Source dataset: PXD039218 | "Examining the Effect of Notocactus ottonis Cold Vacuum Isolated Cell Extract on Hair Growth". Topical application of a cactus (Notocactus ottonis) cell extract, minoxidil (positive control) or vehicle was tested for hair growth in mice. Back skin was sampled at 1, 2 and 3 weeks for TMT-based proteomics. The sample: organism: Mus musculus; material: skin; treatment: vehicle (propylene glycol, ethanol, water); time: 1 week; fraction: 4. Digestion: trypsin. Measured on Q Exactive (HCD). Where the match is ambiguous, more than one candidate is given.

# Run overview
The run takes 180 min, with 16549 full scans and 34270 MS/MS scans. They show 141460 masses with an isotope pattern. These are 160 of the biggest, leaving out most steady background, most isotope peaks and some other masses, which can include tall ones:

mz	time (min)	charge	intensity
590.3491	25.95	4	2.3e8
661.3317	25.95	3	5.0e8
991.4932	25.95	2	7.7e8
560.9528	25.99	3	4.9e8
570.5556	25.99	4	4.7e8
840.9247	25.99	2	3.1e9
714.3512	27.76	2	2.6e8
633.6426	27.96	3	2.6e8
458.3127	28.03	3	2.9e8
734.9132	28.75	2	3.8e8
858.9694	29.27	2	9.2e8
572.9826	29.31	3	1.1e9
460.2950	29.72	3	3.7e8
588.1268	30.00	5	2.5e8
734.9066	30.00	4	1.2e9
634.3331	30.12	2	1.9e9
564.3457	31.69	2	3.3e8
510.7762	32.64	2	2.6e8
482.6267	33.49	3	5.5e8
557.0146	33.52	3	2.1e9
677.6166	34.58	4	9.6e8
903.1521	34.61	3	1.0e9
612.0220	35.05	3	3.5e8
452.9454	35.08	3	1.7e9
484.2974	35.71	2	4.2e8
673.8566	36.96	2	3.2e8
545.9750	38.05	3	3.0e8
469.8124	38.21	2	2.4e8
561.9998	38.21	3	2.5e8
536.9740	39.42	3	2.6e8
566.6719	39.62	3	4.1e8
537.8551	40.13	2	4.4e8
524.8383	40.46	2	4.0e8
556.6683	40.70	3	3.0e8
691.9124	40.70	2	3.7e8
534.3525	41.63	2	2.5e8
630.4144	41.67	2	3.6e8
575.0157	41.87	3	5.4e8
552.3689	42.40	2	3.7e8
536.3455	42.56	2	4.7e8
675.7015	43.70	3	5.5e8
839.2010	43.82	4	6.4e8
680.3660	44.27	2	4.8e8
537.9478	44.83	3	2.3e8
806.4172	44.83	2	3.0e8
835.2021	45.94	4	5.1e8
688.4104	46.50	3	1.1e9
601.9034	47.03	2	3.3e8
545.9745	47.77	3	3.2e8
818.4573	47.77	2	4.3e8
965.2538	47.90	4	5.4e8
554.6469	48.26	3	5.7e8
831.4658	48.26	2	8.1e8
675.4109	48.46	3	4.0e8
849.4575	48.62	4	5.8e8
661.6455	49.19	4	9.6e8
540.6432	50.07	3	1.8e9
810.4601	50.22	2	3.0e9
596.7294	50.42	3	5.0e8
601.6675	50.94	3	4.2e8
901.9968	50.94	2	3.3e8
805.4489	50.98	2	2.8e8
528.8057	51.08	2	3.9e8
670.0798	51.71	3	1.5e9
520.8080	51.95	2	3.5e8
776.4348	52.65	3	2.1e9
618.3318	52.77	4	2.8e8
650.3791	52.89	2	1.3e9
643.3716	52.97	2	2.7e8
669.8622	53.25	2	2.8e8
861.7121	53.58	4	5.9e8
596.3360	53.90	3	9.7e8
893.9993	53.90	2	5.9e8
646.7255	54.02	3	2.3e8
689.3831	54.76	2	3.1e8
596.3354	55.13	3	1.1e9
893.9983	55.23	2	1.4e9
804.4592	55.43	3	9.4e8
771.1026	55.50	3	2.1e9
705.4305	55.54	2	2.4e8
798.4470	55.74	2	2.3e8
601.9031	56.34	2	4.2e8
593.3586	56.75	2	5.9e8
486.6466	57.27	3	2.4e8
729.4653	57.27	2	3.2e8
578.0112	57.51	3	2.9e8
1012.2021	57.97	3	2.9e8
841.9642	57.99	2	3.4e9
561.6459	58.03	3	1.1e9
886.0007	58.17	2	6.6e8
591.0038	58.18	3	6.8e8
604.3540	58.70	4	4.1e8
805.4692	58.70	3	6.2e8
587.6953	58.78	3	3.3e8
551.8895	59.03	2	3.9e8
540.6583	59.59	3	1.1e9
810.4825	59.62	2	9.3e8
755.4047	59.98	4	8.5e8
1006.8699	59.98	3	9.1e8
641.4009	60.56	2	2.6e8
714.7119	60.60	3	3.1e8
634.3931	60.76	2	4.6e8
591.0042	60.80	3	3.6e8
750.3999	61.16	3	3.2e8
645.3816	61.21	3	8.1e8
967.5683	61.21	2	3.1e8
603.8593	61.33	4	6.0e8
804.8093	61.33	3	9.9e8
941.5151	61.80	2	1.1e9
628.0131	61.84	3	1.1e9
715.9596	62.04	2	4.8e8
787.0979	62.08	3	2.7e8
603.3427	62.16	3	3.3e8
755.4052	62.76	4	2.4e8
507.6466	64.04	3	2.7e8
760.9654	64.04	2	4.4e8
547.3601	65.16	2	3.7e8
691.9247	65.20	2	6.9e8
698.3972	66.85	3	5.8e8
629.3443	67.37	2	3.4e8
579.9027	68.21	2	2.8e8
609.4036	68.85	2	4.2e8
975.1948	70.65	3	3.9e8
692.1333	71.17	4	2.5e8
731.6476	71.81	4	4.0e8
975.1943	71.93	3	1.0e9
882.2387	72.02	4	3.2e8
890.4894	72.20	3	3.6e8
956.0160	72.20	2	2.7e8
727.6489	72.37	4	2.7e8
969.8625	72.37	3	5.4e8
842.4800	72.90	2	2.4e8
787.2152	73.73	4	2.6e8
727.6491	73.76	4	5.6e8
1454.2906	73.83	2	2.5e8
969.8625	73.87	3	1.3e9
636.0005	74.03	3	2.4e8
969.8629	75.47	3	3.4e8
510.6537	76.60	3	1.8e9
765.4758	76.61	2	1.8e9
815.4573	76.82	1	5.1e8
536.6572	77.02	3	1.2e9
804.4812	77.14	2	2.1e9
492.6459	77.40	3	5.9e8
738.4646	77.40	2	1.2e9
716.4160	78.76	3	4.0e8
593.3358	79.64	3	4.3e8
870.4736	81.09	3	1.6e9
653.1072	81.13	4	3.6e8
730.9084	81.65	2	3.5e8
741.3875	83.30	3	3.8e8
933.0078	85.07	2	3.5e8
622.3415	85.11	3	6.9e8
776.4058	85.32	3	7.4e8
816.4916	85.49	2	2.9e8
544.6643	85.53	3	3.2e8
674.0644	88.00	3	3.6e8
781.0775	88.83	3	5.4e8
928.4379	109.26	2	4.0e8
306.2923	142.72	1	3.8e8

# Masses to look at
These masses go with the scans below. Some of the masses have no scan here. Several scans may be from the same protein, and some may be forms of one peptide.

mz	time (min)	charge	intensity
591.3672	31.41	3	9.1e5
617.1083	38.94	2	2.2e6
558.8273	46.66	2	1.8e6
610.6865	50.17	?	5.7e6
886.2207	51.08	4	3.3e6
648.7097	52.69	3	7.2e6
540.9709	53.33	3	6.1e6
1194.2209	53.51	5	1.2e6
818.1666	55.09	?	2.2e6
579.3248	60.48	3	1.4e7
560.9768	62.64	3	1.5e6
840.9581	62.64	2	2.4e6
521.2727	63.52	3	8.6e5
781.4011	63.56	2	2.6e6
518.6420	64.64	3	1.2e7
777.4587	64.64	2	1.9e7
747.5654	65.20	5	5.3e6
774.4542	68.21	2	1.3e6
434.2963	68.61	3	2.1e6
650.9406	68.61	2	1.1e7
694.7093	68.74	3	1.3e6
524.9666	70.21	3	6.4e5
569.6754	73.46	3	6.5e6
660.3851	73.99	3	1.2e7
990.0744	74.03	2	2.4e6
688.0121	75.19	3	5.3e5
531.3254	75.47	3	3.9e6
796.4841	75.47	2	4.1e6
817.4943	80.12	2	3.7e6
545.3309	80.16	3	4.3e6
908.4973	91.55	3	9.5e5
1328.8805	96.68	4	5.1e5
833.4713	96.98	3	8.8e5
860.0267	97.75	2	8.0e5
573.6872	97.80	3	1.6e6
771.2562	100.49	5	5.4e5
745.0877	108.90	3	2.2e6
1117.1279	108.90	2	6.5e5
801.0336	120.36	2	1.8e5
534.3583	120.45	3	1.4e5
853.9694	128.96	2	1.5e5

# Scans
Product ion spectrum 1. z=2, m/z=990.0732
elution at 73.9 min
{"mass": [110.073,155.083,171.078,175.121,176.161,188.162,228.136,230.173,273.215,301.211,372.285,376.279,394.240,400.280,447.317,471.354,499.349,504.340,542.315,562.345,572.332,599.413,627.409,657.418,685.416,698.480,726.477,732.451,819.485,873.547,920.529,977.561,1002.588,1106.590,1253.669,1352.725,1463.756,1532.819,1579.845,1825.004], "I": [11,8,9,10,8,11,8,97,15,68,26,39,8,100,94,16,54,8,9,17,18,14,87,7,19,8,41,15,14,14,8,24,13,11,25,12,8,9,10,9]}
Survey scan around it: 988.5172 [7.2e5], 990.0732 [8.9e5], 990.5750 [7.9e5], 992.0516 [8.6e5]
Ranking:
#1 [TMT6plex]-AVVQVFEGTSGIDAK[TMT6plex], near certain, 99%
Annotation:
- b2, 400.280
- intact tag, 230.173
- y2, 447.317
- b4, 627.409
- b1, 301.211
- b3, 499.349
- b5, 726.477
- y1, 376.279
- a2, 372.285
- y10, 1253.669
- y8, 977.561
- y3, 562.345
- a3, 471.354
- y5, 732.451
- a1, 273.215
- a4, 599.413
- y6, 819.485
- b6, 873.547
- b7, 1002.588
- y9, 1106.590
- b13, 1532.819
- internal-VQ, 228.136
- a5, 698.480
- y7, 920.529
- y4-H2O, 657.418

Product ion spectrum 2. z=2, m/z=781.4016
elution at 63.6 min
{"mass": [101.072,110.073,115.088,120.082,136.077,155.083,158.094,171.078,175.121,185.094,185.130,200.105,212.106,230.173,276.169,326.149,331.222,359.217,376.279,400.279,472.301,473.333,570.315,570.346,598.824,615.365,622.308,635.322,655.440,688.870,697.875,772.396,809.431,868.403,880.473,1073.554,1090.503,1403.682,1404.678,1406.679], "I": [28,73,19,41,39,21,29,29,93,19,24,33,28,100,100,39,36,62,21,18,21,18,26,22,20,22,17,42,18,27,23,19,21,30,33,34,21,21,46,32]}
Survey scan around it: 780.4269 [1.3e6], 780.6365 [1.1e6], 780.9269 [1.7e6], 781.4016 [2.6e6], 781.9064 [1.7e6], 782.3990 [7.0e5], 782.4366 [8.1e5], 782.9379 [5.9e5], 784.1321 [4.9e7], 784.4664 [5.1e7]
Ranking:
#1 [TMT6plex]-EISSYAFSC[Carbamidomethyl]IR, very likely, 90%
Annotation:
- intact tag, 230.173
- y1, 175.121
- b1, 359.217
- imm(F), 120.082
- imm(Y), 136.077
- a1, 331.222
- b6, 880.473
- y1-NH3, 158.094
- b2, 472.301
- y9, 1090.503
- b5, 809.431
- precursor-H2O++, 772.396

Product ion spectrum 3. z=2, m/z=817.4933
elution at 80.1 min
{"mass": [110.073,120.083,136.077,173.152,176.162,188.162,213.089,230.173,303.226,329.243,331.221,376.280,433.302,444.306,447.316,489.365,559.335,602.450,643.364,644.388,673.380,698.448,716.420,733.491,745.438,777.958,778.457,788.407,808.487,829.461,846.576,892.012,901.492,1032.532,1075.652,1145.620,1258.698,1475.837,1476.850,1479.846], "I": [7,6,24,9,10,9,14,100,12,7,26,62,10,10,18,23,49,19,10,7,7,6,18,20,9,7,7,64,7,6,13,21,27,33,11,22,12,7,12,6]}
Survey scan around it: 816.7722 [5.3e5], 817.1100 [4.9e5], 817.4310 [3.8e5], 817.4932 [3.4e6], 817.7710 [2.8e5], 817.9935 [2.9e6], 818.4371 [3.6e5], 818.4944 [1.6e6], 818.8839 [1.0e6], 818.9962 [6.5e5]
Ranking:
#1 [TMT6plex]-TLDNDIMLIK[TMT6plex], near certain, 99%
Annotation:
- intact tag, 230.173
- b5, 788.407
- y1, 376.280
- b3, 559.335
- b7, 1032.532
- b6, 901.492
- b1, 331.221
- y2, 489.365
- b8, 1145.620
- y4, 733.491
- y3, 602.450
- y5, 846.576
- a1, 303.226
- b9, 1258.698
- y7, 1075.652
- b2, 444.306
- precursor-H2O++, 808.487
- b4, 673.380

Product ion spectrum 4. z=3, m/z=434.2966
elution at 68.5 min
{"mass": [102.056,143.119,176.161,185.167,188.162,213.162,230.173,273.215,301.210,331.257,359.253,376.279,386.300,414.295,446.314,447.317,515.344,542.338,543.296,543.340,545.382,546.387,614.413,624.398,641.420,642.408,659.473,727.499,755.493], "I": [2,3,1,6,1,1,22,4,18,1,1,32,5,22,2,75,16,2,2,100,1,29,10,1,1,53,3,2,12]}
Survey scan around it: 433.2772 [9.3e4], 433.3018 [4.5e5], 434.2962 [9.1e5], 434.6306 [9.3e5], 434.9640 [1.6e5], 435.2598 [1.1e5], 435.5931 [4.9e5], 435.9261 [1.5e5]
Ranking:
#1 [TMT6plex]-ALEVLVAK[TMT6plex], near certain, 99%
Annotation:
- b3, 543.340
- y2, 447.317
- b4, 642.408
- y1, 376.279
- y3, 546.387
- intact tag, 230.173
- b2, 414.295
- b1, 301.210
- a3, 515.344
- b5, 755.493
- a4, 614.413
- internal-VL-CO, 185.167
- a2, 386.300
- a1, 273.215
- y4, 659.473
- a5, 727.499
- imm(E), 102.056
- internal-VL, 213.162
- b4-H2O, 624.398
- y1-NH3, 359.253

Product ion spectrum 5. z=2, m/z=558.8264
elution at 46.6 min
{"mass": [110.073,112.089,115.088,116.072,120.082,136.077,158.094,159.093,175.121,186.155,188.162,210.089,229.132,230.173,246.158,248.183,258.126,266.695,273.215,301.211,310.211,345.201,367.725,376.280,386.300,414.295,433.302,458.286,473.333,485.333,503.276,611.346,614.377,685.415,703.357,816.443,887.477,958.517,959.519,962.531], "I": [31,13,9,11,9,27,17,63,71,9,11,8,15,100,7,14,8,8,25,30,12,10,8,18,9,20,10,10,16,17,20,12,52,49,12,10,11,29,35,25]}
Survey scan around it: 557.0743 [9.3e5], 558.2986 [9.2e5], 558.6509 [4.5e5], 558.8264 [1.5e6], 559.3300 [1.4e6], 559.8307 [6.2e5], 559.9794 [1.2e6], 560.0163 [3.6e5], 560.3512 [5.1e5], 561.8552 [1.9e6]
Ranking:
#1 [TMT6plex]-AEALAWAR, near certain, 98%
Annotation:
- intact tag, 230.173
- y1, 175.121
- imm(W), 159.093
- b4, 614.377
- b5, 685.415
- b1, 301.211
- a1, 273.215
- y4, 503.276
- y1-NH3, 158.094
- y2-NH3, 229.132
- imm(R-NH3), 112.089
- y7, 816.443
- internal-AW, 258.126
- y2, 246.158

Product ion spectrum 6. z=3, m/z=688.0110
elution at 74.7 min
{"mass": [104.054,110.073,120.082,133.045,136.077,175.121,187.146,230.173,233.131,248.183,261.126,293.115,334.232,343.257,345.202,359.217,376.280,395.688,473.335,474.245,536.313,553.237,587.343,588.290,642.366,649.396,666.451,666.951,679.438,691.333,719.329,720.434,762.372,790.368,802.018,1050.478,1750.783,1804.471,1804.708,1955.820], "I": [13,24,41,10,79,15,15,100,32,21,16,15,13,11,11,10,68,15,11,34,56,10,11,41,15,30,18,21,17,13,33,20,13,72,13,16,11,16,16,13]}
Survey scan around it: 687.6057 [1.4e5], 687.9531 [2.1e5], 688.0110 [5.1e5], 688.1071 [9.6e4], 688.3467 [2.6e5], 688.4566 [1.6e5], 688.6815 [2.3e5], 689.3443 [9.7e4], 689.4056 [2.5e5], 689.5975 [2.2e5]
Ranking:
#1 [TMT6plex]-EN[Deamidated]NMAPYYEALC[Carbamidomethyl]K[TMT6plex], very likely, 95%
Annotation:
- intact tag, 230.173
- imm(Y), 136.077
- b5, 790.368
- y1, 376.280
- y2, 536.313
- b3, 588.290
- b2, 474.245
- b4, 719.329
- internal-PY-CO, 233.131
- y3, 649.396
- y4, 720.434
- internal-PY, 261.126
- b7, 1050.478
- internal-YE, 293.115
- imm(M), 104.054
- a4, 691.333
- a5, 762.372
- b1, 359.217
- internal-PYYE, 553.237
- imm(C(cam)), 133.045

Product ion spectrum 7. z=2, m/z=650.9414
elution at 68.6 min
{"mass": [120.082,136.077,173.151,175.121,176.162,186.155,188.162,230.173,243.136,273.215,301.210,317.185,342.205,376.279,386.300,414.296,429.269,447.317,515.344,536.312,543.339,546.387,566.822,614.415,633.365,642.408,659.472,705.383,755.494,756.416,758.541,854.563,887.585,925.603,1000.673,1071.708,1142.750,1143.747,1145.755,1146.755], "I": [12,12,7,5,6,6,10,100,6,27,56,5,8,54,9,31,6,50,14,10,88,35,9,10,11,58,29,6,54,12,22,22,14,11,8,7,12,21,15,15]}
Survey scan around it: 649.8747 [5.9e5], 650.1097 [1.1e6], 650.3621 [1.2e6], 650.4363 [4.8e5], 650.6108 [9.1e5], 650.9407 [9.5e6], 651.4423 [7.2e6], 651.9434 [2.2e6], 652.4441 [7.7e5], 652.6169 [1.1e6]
Same neutral mass as scan 4, in a different charge state and at about the same time. Recurring here: scan 4's b2, b3, b4, b5, y1, y2, y3 and y4.
Ranking:
#1 [TMT6plex]-ALEVLVAK[TMT6plex], near certain, 99%
Annotation:
- intact tag, 230.173
- b3, 543.339
- b4, 642.408
- b1, 301.210
- b5, 755.494
- y1, 376.279
- y2, 447.317
- y3, 546.387
- b2, 414.296
- y4, 659.472
- a1, 273.215
- b6, 854.563
- y5, 758.541
- a3, 515.344
- y6, 887.585
- b7, 925.603
- a4, 614.415
- a2, 386.300
- internal-LEV, 342.205
- y7, 1000.673
- internal-LE, 243.136

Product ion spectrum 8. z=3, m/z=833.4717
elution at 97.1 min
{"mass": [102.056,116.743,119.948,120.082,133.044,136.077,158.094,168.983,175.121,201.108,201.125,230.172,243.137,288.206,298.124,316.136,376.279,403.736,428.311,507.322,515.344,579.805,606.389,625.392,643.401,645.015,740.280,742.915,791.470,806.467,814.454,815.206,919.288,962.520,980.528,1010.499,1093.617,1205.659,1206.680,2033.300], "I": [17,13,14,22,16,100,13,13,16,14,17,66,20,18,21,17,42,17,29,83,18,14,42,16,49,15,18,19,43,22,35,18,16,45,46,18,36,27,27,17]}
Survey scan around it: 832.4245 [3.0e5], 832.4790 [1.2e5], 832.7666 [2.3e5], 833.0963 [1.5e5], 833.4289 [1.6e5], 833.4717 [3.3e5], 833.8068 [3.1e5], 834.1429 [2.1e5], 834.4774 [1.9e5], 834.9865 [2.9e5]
Ranking:
#1 [TMT6plex]-VVSQYSSLLSPMSVNAVMK[TMT6plex], near certain, 99%
Annotation:
- imm(Y), 136.077
- y2, 507.322
- intact tag, 230.172
- b4, 643.401
- b7, 980.528
- b7-H2O, 962.520
- y5, 791.470
- y1, 376.279
- y3, 606.389
- b8, 1093.617
- b2, 428.311
- y9, 1205.659
- b5, 806.467
- internal-SPM-H2O, 298.124
- b3, 515.344
- internal-SL, 201.125
- internal-SPM, 316.136
- b4-H2O, 625.392

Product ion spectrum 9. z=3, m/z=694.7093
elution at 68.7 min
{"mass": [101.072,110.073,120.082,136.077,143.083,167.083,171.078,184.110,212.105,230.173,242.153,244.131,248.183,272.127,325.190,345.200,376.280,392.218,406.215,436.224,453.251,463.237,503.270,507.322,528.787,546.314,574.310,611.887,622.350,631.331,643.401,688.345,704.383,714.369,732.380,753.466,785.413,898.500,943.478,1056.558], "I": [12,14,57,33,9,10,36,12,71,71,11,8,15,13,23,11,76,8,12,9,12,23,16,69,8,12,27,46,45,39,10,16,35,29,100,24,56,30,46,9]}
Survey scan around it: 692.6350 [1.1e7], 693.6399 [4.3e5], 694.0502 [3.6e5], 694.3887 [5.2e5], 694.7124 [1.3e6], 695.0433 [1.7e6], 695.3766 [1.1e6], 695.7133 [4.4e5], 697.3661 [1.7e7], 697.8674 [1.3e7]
Ranking:
#1 [TMT6plex]-DGTAGTPNLQLYDMK[TMT6plex], near certain, 99%
Annotation:
- b6, 732.380
- y1, 376.280
- internal-PN, 212.105
- intact tag, 230.173
- y2, 507.322
- y4, 785.413
- b8, 943.478
- y3, 622.350
- b5, 631.331
- a6, 704.383
- imm(Y), 136.077
- y5, 898.500
- b6-H2O, 714.369
- b4, 574.310
- internal-PNL, 325.190
- b3, 503.270
- a4, 546.314
- imm(Q), 101.072
- internal-PNLQ, 453.251
- internal-PN-CO, 184.110
- internal-LQ, 242.153
- b1, 345.200
- b9, 1056.558

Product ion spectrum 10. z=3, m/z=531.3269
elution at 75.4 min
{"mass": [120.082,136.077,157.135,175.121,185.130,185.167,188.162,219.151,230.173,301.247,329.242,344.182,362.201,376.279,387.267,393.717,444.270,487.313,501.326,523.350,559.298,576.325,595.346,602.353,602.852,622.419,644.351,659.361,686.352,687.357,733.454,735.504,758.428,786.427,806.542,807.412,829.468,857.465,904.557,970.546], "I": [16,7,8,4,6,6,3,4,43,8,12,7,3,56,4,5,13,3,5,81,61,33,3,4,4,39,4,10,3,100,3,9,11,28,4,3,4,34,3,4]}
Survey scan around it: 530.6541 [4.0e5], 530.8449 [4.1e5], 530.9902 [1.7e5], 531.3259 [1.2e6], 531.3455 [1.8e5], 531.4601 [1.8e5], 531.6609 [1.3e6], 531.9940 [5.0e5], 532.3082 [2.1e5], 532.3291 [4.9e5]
Ranking:
#1 [TMT6plex]-VDDQVAIVFK[TMT6plex], near certain, 99%
Annotation:
- b4, 687.357
- y2, 523.350
- b3, 559.298
- y1, 376.279
- intact tag, 230.173
- y3, 622.419
- b6, 857.465
- b5, 786.427
- imm(F), 120.082
- b2, 444.270
- b1, 329.242
- a5, 758.428
- a4, 659.361
- y4, 735.504
- a1, 301.247
- internal-AI-CO, 157.135
- internal-AI, 185.130
- b7, 970.546
- a6, 829.468
- y5, 806.542

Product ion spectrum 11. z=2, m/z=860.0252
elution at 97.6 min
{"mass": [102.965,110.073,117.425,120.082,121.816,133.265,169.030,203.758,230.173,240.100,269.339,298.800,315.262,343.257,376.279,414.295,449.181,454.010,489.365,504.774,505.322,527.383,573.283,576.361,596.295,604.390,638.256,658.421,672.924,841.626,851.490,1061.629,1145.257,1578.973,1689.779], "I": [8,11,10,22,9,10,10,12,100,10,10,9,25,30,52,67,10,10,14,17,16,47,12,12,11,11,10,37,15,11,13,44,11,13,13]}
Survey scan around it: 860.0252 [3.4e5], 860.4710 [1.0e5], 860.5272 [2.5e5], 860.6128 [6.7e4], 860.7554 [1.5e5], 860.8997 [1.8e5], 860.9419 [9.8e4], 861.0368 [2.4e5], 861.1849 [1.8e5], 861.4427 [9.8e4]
Ranking:
#1 [TMT6plex]-IALMPLFQAEK[TMT6plex], near certain, 99%
Annotation:
- intact tag, 230.173
- b2, 414.295
- y1, 376.279
- b3, 527.383
- y7, 1061.629
- b4, 658.421
- b1, 343.257
- a1, 315.262
- imm(F), 120.082
- y2, 505.322
- y5, 851.490
- y3, 576.361

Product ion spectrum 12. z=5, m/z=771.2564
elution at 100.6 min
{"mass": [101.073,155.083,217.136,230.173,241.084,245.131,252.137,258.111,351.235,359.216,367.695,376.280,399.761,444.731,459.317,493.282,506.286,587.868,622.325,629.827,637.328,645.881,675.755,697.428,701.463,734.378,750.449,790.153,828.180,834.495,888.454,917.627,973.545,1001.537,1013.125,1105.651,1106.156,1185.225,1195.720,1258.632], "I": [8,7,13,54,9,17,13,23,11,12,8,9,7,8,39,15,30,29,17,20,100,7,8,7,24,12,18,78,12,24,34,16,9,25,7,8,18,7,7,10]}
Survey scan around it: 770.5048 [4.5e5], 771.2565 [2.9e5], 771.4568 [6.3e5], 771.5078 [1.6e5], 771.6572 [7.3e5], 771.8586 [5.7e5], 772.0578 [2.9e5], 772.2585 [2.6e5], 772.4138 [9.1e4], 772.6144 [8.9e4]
Ranking:
#1 [TMT6plex]-EFMPPGLQELIPFVK[TMT6plex]PAPIDQEPSK[TMT6plex]K[TMT6plex], near certain, 99%
Annotation:
- b3, 637.328
- y15+++, 790.153
- intact tag, 230.173
- y4++, 459.317
- b6, 888.454
- b2, 506.286
- y6++, 587.868
- b7, 1001.537
- internal-PFVK[TMT6plex], 701.463
- y11++, 834.495
- internal-QE, 258.111
- y9++, 750.449
- internal-PPGLQE, 622.325
- internal-PF, 245.131
- y4, 917.627
- internal-PPGLQ, 493.282
- internal-PF-CO, 217.136
- internal-PPG, 252.137
- b1, 359.216
- b4, 734.378
- b9, 1258.632
- a7, 973.545
- y1, 376.280
- imm(Q), 101.073
- y12+++, 675.755
- y12++, 1013.125
- internal-PG, 155.083

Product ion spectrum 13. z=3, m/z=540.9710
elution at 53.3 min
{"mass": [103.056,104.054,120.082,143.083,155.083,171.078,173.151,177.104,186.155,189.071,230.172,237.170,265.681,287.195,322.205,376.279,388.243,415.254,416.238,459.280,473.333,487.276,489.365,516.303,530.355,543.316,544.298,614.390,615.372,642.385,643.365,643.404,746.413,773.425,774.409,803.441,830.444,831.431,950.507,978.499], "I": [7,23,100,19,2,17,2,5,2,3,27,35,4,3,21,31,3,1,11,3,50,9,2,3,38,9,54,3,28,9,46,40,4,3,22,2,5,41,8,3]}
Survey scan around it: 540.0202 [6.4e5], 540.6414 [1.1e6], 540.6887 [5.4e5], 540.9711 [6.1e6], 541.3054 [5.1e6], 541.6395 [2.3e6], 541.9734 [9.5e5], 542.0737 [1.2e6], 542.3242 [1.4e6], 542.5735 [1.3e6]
Ranking:
#1 [TMT6plex]-VDTGATGSTEPK[TMT6plex], very likely, 90%
Annotation:
- y2, 473.333
- y2++, 237.170
- y1, 376.279
- intact tag, 230.172
- y5-NH3, 773.425

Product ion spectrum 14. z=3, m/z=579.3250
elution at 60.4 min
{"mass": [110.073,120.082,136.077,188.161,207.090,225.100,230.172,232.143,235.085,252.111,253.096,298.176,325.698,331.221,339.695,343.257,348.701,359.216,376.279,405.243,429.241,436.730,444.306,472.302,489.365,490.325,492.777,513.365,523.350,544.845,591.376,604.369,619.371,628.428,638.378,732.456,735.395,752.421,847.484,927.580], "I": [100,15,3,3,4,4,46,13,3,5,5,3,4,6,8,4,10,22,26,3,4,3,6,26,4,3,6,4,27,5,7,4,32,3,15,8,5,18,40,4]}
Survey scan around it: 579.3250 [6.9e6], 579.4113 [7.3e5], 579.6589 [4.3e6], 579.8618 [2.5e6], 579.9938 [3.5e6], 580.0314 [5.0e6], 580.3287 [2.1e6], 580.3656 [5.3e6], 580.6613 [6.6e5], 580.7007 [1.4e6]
Ranking:
#1 [TMT6plex]-ELFLDHNDFK[TMT6plex], near certain, 99%
Annotation:
- imm(H), 110.073
- intact tag, 230.172
- b5, 847.484
- b3, 619.371
- y2, 523.350
- b2, 472.302
- y1, 376.279
- b1, 359.216
- y4, 752.421
- y3, 638.378
- imm(F), 120.082
- b4, 732.456
- a3, 591.376
- a2, 444.306
- a1, 331.221
- b6++, 492.777
- y4-NH3, 735.395
- internal-DH, 253.096
- internal-HN, 252.111
- internal-DH-CO, 225.100
- y5-NH3++, 436.730

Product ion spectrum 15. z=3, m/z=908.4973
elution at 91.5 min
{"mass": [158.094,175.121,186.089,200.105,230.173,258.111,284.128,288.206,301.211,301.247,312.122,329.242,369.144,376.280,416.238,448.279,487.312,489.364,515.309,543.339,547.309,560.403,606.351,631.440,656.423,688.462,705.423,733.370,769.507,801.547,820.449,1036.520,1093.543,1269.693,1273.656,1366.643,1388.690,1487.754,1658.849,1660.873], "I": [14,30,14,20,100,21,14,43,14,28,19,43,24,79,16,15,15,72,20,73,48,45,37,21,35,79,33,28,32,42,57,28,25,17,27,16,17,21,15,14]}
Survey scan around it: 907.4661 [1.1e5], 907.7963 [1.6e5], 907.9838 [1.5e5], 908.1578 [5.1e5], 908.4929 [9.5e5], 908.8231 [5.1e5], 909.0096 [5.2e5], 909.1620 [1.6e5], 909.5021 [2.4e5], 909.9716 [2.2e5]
Ranking: no reliable match

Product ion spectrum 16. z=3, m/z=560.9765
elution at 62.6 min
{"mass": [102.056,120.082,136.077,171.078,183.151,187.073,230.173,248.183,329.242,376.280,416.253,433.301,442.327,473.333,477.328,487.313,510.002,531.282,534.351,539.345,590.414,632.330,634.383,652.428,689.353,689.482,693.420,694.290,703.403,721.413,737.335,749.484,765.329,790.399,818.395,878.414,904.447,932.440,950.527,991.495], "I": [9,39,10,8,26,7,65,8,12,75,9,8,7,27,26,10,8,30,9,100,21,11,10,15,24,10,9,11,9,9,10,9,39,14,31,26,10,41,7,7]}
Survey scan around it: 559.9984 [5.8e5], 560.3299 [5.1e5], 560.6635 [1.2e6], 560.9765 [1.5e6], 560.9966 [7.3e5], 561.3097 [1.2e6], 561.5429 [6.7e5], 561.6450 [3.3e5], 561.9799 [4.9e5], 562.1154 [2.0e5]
Ranking:
#1 [TMT6plex]-WDTGENPIYK[TMT6plex], near certain, 99%
Annotation:
- y2, 539.345
- y1, 376.280
- intact tag, 230.173
- b6, 932.440
- b5, 818.395
- b2, 531.282
- b4, 689.353
- y3, 652.428
- a5, 790.399
- b3, 632.330
- imm(Y), 136.077
- a6, 904.447
- y4, 749.484
- imm(E), 102.056
- b1, 416.253
- internal-GE, 187.073

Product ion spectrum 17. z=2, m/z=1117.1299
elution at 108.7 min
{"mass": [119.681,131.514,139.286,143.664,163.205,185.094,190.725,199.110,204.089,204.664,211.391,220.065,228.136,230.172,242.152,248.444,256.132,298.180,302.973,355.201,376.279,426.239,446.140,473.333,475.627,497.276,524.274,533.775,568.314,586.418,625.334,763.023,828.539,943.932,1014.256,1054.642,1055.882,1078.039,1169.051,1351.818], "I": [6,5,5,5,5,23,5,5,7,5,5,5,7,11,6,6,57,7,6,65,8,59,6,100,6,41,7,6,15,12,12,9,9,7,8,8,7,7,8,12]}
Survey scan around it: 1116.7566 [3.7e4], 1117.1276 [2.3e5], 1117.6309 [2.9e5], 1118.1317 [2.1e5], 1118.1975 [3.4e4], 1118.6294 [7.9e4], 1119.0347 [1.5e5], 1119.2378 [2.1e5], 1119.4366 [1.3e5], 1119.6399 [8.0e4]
Ranking:
#1 [Acetyl]-AAAVAAAGAGEPLSPEELLPK[TMT6plex], near certain, 99%
Annotation:
- y2, 473.333
- b4, 355.201
- b5, 426.239
- b3, 256.132
- b6, 497.276
- b2, 185.094
- b7, 568.314
- y3, 586.418
- y10, 1351.818
- b8, 625.334
- intact tag, 230.172
- y5, 828.539
- y7, 1054.642
- y1, 376.279
- internal-PLS, 298.180
- a3, 228.136
- internal-PLSPE, 524.274
- internal-AAV, 242.152

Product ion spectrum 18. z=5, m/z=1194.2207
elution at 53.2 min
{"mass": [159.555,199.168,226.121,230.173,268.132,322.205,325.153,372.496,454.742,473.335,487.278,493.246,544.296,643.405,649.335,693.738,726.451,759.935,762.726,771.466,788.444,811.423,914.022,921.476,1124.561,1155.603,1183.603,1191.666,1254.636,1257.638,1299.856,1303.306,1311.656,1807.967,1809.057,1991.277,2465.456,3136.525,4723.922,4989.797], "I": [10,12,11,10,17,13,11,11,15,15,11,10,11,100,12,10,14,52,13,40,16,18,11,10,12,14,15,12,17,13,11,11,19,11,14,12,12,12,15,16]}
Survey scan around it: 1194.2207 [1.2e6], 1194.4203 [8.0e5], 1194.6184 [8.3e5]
Ranking: unidentified

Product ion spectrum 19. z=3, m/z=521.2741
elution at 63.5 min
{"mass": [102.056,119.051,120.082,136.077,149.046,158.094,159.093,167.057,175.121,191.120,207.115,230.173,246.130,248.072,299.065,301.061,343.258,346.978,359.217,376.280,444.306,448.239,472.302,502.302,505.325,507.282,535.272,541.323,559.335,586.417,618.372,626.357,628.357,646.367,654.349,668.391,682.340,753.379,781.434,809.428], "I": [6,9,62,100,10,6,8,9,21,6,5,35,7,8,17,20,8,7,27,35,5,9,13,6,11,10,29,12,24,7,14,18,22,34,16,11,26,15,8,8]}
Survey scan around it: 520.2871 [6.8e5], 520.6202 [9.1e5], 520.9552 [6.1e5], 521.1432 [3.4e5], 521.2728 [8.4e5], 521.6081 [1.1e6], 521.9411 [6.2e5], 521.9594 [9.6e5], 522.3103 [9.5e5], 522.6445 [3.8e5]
The same neutral mass as scan 2, at another charge and at about the same time. The peaks in common include scan 2's b1, b2, b5 and y1.
Ranking:
#1 [TMT6plex]-EISSYAFSC[Carbamidomethyl]IR, near certain, 99%
Annotation:
- imm(Y), 136.077
- imm(F), 120.082
- intact tag, 230.173
- b4, 646.367
- y4, 535.272
- b1, 359.217
- y5, 682.340
- b3, 559.335
- b4-H2O, 628.357
- y1, 175.121
- y6, 753.379
- a4, 618.372
- b2, 472.302
- b3-H2O, 541.323
- y3, 448.239
- a5, 781.434
- b5, 809.428
- internal-SC[Carbamidomethyl], 248.072
- y1-NH3, 158.094
- imm(E), 102.056
- a2, 444.306

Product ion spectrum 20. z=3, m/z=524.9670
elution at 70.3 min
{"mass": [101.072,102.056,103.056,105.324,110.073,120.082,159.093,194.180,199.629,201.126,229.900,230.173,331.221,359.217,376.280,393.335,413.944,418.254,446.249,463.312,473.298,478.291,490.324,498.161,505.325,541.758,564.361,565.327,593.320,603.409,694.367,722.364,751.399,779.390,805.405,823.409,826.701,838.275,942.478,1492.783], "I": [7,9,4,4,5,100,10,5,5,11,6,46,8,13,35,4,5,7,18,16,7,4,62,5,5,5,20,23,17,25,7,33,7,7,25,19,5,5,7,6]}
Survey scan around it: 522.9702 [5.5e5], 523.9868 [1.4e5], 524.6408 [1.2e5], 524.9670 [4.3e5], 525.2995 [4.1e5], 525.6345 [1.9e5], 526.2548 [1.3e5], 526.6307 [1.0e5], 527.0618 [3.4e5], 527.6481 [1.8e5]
Ranking:
#1 [TMT6plex]-ESFETFINK[TMT6plex], near certain, 99%
Annotation:
- imm(F), 120.082
- y2, 490.324
- intact tag, 230.173
- y1, 376.280
- b4, 722.364
- y3, 603.409
- b5-H2O, 805.405
- a3, 565.327
- b5, 823.409
- b2, 446.249
- b3, 593.320
- b1, 359.217
- imm(E), 102.056
- a1, 331.221
- a4, 694.367
- a2, 418.254
- y2-NH3, 473.298

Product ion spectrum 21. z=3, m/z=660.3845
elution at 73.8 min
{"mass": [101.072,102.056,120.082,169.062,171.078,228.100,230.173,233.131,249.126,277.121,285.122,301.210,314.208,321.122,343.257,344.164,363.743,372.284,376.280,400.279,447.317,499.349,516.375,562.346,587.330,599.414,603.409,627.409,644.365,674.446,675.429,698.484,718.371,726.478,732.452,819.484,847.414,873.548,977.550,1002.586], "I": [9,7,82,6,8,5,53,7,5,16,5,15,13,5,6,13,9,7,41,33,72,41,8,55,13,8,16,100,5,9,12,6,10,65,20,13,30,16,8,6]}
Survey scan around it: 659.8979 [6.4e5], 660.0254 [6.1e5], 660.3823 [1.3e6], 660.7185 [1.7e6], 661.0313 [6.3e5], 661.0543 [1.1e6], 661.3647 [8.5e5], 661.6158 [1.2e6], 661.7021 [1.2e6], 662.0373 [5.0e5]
The same neutral mass as scan 1, at another charge and at about the same time. The peaks in common include that scan's b6, b7, y1, y2, y3, y5, y6 and y8.
Ranking:
#1 [TMT6plex]-AVVQVFEGTSGIDAK[TMT6plex], near certain, 99%
Annotation:
- b4, 627.409
- imm(F), 120.082
- y2, 447.317
- b5, 726.478
- y3, 562.346
- intact tag, 230.173
- b3, 499.349
- y1, 376.280
- b2, 400.279
- y5, 732.452
- b6, 873.548
- internal-FE, 277.121
- b1, 301.210
- y6, 819.484
- y4, 675.429
- imm(Q), 101.072
- y8, 977.550
- a4, 599.414
- a2, 372.284
- imm(E), 102.056
- b7, 1002.586
- a5, 698.484
- internal-FE-CO, 249.126

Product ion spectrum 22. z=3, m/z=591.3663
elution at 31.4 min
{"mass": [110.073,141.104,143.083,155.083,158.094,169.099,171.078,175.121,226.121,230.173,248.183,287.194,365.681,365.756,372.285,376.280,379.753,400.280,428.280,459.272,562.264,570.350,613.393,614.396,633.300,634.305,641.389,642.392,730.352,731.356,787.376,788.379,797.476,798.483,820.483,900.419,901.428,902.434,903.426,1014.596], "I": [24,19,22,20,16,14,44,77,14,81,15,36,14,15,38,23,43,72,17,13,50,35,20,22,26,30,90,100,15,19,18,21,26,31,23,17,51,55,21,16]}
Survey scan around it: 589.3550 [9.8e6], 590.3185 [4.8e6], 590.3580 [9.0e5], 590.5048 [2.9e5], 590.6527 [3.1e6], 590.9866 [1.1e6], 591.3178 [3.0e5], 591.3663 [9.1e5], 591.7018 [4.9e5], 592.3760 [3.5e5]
Ranking:
#1 [TMT6plex]-GK[TMT6plex]NPPPEFAK[TMT6plex], very likely, 90%
Annotation:
- intact tag, 230.173
- b3++, 379.753
- b1, 287.194
- y1, 376.280
- y5, 820.483
- b4++, 428.280
- y7, 1014.596
- y6++, 459.272

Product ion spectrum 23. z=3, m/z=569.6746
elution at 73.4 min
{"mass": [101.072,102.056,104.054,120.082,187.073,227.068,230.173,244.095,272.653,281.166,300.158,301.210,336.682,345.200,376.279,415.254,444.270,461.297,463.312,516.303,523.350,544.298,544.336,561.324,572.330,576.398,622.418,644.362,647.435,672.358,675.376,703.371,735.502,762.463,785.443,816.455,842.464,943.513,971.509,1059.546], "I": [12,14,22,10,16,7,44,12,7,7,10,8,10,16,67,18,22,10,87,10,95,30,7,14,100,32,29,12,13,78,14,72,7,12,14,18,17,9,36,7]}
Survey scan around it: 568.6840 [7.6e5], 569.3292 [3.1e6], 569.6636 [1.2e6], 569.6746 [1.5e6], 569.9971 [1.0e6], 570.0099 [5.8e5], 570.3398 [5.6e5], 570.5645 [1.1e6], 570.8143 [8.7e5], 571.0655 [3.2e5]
Ranking: unknown

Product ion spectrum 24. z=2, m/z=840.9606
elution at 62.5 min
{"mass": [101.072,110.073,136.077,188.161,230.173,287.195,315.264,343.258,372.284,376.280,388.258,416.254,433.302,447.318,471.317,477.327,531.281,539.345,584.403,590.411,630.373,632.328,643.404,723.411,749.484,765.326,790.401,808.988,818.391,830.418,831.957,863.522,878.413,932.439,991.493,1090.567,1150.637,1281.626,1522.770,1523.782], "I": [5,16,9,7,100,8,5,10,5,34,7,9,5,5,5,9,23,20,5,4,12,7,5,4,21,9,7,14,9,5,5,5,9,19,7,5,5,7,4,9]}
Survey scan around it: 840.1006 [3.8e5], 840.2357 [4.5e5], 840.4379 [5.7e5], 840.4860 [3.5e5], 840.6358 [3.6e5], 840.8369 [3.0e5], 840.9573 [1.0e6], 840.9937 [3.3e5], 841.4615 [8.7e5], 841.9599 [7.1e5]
Same neutral mass as scan 16, in a different charge state and at about the same time. Recurring here: scan 16's b1, b2, b3, b5, b6, y1, y2 and y4.
Ranking:
#1 [TMT6plex]-WDTGENPIYK[TMT6plex], near certain, 99%
Annotation:
- intact tag, 230.173
- y1, 376.280
- b2, 531.281
- y4, 749.484
- y2, 539.345
- b6, 932.439
- b1, 416.254
- imm(Y), 136.077
- b5, 818.391
- b3, 632.328
- a5, 790.401
- a1, 388.258
- precursor-H2O++, 831.957
- y8, 1150.637
- y5, 863.522

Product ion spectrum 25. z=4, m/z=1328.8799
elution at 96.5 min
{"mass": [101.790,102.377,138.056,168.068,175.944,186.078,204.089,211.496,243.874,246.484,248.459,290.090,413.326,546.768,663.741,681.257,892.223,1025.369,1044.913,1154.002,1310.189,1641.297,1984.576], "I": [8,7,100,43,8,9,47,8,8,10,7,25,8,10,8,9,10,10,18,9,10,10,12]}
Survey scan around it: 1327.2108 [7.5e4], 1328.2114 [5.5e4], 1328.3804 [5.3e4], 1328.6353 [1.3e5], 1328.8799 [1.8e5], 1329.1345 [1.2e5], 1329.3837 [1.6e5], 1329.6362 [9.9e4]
Ranking: unknown

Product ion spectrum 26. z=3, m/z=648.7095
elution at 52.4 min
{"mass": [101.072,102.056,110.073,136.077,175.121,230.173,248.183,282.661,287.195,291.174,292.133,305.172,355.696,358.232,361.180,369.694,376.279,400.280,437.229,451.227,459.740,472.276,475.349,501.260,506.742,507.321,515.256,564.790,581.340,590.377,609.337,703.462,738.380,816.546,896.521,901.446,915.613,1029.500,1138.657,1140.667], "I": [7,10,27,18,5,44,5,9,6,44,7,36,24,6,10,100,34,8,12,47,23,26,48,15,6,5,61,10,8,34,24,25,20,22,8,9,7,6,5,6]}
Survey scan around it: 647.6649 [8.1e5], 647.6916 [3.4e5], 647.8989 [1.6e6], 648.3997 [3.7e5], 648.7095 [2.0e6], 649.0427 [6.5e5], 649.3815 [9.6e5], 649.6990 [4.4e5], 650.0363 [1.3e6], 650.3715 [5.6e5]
Ranking:
#1 [TMT6plex]-QNHEYQVLLDVK[TMT6plex], near certain, 99%
Annotation:
- b4++, 369.694
- b6++, 515.256
- y2, 475.349
- b5++, 451.227
- intact tag, 230.173
- b3++, 305.172
- y3, 590.377
- y1, 376.279
- imm(H), 110.073
- b2, 472.276
- y4, 703.462
- b3, 609.337
- y5, 816.546
- b4, 738.380
- imm(Y), 136.077
- imm(E), 102.056
- b7++, 564.790
- b4-NH3++, 361.180
- b5, 901.446
- a3, 581.340
- imm(Q), 101.072
- internal-YQ, 292.133
- y6, 915.613
- b6, 1029.500
- b1, 358.232
- b6-NH3++, 506.742

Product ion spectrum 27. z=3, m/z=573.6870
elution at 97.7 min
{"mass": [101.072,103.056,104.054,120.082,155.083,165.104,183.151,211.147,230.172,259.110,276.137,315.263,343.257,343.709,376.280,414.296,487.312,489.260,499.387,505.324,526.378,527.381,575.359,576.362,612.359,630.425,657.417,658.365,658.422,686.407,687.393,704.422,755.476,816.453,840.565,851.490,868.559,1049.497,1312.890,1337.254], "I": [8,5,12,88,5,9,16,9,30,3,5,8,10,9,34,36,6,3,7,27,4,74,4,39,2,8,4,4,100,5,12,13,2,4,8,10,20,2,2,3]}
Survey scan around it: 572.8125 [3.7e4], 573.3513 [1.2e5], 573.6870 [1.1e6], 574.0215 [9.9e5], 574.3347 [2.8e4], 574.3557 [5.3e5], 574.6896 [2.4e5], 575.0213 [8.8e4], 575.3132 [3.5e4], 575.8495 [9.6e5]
The same neutral mass as scan 11, at another charge and at about the same time. The peaks in common include scan 11's b1, b2, b3, b4, y1, y2, y3 and y5.
Ranking:
#1 [TMT6plex]-IALMPLFQAEK[TMT6plex], near certain, 99%
Annotation:
- b4, 658.422
- imm(F), 120.082
- b3, 527.381
- y3, 576.362
- b2, 414.296
- y1, 376.280
- intact tag, 230.172
- y2, 505.324
- b6, 868.559
- internal-PL-CO, 183.151
- y4, 704.422
- y4-NH3, 687.393
- imm(M), 104.054
- b1, 343.257
- y5, 851.490
- y4-H2O++, 343.709
- internal-PL, 211.147
- a4, 630.425
- a1, 315.263
- imm(Q), 101.072
- a6, 840.565
- a3, 499.387
- y2-H2O, 487.312
- y4-H2O, 686.407
- internal-FQ, 276.137
- internal-MPLF, 489.260
- b5, 755.476

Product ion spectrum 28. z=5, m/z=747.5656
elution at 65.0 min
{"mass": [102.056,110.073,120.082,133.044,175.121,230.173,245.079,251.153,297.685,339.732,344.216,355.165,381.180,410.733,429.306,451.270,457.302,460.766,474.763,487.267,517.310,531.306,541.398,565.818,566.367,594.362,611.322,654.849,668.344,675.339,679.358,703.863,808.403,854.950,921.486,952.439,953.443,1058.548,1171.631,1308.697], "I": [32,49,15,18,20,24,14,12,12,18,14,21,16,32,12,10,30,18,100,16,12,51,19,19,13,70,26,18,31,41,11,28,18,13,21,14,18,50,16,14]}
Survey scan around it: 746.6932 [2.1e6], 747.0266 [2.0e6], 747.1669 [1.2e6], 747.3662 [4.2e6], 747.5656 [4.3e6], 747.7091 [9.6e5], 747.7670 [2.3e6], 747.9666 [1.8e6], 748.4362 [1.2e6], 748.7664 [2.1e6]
Ranking:
#1 [TMT6plex]-NIHPEQIC[Carbamidomethyl]NAEEDEDSALEHLHLENNYIR via the M+2 peak, near certain, 99%
Annotation:
- b6++, 474.763
- b3, 594.362
- b7++, 531.306
- y8, 1058.548
- imm(H), 110.073
- imm(E), 102.056
- b5++, 410.733
- b9++, 668.344
- b2, 457.302
- b10++, 703.863
- b8++, 611.322
- intact tag, 230.173
- internal-PEQ, 355.165
- y7, 921.486
- y1, 175.121
- y10++, 654.849
- imm(C(cam)), 133.044
- y6, 808.403
- y9, 1171.631
- internal-ED, 245.079
- y10, 1308.697
- b1, 344.216
- y14++, 854.950
- a3, 566.367
- internal-IH, 251.153
- a2, 429.306
- b3++, 297.685
- y5, 679.358
- y3, 451.270

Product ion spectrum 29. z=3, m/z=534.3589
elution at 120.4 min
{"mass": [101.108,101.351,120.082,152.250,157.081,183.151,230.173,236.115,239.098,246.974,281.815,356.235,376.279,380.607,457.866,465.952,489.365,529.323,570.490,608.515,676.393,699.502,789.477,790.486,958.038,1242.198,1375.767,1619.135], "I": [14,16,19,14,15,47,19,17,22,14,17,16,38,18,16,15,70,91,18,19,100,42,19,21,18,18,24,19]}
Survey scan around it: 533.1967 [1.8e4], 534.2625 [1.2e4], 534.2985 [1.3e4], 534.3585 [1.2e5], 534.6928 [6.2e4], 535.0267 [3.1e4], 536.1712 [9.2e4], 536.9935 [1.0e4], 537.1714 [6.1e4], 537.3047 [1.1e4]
Ranking:
#1 [TMT6plex]-ALDFILPLIK[TMT6plex], near certain, 99%
Annotation:
- b4, 676.393
- b3, 529.323
- y2, 489.365
- y4, 699.502
- y1, 376.279
- intact tag, 230.173
- b5, 789.477
- imm(F), 120.082

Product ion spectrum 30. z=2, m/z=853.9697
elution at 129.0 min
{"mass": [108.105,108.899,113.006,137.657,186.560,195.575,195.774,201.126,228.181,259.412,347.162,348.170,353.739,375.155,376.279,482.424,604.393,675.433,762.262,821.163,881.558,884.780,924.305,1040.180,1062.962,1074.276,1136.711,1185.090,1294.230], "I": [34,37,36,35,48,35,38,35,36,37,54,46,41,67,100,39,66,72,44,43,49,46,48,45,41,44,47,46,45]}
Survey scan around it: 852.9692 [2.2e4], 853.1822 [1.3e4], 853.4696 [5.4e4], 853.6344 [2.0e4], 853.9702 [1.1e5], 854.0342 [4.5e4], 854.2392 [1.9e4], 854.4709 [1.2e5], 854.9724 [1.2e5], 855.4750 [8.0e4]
Ranking: no peptide assigned

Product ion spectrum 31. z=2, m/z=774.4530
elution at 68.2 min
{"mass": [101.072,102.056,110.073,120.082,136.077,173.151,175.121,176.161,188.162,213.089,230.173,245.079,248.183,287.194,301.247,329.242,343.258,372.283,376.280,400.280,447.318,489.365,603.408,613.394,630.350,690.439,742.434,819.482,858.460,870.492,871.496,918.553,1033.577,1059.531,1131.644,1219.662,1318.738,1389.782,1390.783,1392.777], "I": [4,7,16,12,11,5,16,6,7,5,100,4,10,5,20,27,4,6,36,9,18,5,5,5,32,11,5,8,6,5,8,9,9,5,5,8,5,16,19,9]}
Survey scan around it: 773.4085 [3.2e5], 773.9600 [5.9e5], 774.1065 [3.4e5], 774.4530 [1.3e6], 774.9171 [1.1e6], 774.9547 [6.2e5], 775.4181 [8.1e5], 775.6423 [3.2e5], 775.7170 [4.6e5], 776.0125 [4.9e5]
Ranking:
#1 [TMT6plex]-VWDVESGGLK[TMT6plex], near certain, 99%
Annotation:
- intact tag, 230.173
- y1, 376.280
- b3, 630.350
- b1, 329.242
- a1, 301.247
- y5, 690.439
- y8, 1033.577
- y7, 918.553
- y6, 819.482
- y9, 1219.662
- imm(E), 102.056
- b5, 858.460
- y4, 603.408
- y2, 489.365
- b8, 1059.531

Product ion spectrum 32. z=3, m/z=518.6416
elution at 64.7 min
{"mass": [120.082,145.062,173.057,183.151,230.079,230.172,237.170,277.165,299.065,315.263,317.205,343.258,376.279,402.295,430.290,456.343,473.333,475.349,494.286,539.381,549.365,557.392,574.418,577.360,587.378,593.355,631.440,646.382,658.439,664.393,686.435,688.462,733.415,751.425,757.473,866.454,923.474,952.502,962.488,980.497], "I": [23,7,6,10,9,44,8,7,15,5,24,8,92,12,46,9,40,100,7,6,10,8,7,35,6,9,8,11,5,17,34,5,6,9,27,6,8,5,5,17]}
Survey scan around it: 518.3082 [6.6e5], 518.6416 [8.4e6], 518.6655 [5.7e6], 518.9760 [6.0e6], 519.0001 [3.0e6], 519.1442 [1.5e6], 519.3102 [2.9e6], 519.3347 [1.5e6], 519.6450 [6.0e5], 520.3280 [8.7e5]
Ranking:
#1 [TMT6plex]-SLFSSN[Deamidated]GGVVK[TMT6plex], near certain, 99%
Annotation:
- y2, 475.349
- y1, 376.279
- b2, 430.290
- intact tag, 230.172
- b3, 577.360
- b1, 317.205
- imm(F), 120.082
- b4, 664.393
- b8, 980.497
- a2, 402.295
- b4-H2O, 646.382
- a3, 549.365
- internal-N[Deamidated]GG, 230.079
- b5, 751.425
- y3-NH3, 557.392
- y4, 631.440
- b7, 923.474
- internal-N[Deamidated]G-CO, 145.062
- y3, 574.418
- internal-N[Deamidated]G, 173.057
- b5-H2O, 733.415
- b6, 866.454
- y5, 688.462
- b8-H2O, 962.488
- a8, 952.502

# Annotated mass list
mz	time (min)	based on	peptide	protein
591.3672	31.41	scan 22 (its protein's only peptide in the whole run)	[TMT6plex]-GK[TMT6plex]NPPPEFAK[TMT6plex]	Kpna6 (rests on one peptide)
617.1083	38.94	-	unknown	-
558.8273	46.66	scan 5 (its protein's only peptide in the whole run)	[TMT6plex]-AEALAWAR	Chtf18 (rests on one peptide)
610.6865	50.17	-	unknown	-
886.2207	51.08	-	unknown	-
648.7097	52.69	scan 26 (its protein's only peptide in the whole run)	[TMT6plex]-QNHEYQVLLDVK[TMT6plex]	Krt42 (or a close relative) (rests on one peptide)
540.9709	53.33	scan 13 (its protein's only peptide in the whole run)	[TMT6plex]-VDTGATGSTEPK[TMT6plex]	Gprin1 (rests on one peptide)
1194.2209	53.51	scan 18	unknown	-
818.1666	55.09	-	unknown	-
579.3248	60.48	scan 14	[TMT6plex]-ELFLDHNDFK[TMT6plex]	Ecm2
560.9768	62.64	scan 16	[TMT6plex]-WDTGENPIYK[TMT6plex]	Itgb1
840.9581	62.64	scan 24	[TMT6plex]-WDTGENPIYK[TMT6plex]	Itgb1
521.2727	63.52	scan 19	[TMT6plex]-EISSYAFSC[Carbamidomethyl]IR	Ecm2
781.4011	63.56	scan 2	[TMT6plex]-EISSYAFSC[Carbamidomethyl]IR	Ecm2
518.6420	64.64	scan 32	[TMT6plex]-SLFSSN[Deamidated]GGVVK[TMT6plex]	Ptbp1
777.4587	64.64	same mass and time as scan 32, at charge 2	[TMT6plex]-SLFSSN[Deamidated]GGVVK[TMT6plex]	Ptbp1
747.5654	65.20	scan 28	[TMT6plex]-NIHPEQIC[Carbamidomethyl]NAEEDEDSALEHLHLENNYIR via the M+2 peak	Ecm2
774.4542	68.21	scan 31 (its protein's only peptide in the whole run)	[TMT6plex]-VWDVESGGLK[TMT6plex]	Wdr12 (rests on one peptide)
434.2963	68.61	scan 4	[TMT6plex]-ALEVLVAK[TMT6plex]	Akr1a1
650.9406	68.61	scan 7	[TMT6plex]-ALEVLVAK[TMT6plex]	Akr1a1
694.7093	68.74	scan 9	[TMT6plex]-DGTAGTPNLQLYDMK[TMT6plex]	Eif2a
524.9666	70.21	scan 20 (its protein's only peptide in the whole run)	[TMT6plex]-ESFETFINK[TMT6plex]	Cul4a (rests on one peptide)
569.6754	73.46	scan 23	unknown	-
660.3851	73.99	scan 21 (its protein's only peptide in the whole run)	[TMT6plex]-AVVQVFEGTSGIDAK[TMT6plex]	Atp6v1b2 (rests on one peptide)
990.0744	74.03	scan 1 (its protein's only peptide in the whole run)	[TMT6plex]-AVVQVFEGTSGIDAK[TMT6plex]	Atp6v1b2 (rests on one peptide)
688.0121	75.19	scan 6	[TMT6plex]-EN[Deamidated]NMAPYYEALC[Carbamidomethyl]K[TMT6plex]	Psmd6
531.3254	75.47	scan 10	[TMT6plex]-VDDQVAIVFK[TMT6plex]	Ptpa
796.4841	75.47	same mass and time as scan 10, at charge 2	[TMT6plex]-VDDQVAIVFK[TMT6plex]	Ptpa
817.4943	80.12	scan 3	[TMT6plex]-TLDNDIMLIK[TMT6plex]	Trypsin (P00761) of Sus scrofa, a contaminant
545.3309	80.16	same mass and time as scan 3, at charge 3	[TMT6plex]-TLDNDIMLIK[TMT6plex]	Trypsin (P00761) of Sus scrofa, a contaminant
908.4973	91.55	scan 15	unknown	-
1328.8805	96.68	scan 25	unknown	-
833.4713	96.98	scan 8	[TMT6plex]-VVSQYSSLLSPMSVNAVMK[TMT6plex]	Cct4
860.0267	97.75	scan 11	[TMT6plex]-IALMPLFQAEK[TMT6plex]	Ndufa13
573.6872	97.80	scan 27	[TMT6plex]-IALMPLFQAEK[TMT6plex]	Ndufa13
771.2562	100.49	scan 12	[TMT6plex]-EFMPPGLQELIPFVK[TMT6plex]PAPIDQEPSK[TMT6plex]K[TMT6plex]	Sars1
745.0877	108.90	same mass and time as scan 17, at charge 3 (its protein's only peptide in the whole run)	[Acetyl]-AAAVAAAGAGEPLSPEELLPK[TMT6plex]	Tomm22 (rests on one peptide)
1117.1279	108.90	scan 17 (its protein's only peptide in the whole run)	[Acetyl]-AAAVAAAGAGEPLSPEELLPK[TMT6plex]	Tomm22 (rests on one peptide)
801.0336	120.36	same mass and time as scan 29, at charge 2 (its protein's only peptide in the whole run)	[TMT6plex]-ALDFILPLIK[TMT6plex]	Col6a5 (rests on one peptide)
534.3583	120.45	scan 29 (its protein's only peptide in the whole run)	[TMT6plex]-ALDFILPLIK[TMT6plex]	Col6a5 (rests on one peptide)
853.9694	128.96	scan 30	unknown	-

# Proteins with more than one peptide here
- Scans 2, 14, 19 and 28: 3 peptides of Extracellular matrix protein 2 (Ecm2, Q5FW85, Mus musculus). These scans cover residues 583-592, 616-644 and 647-657 of its 670 residues.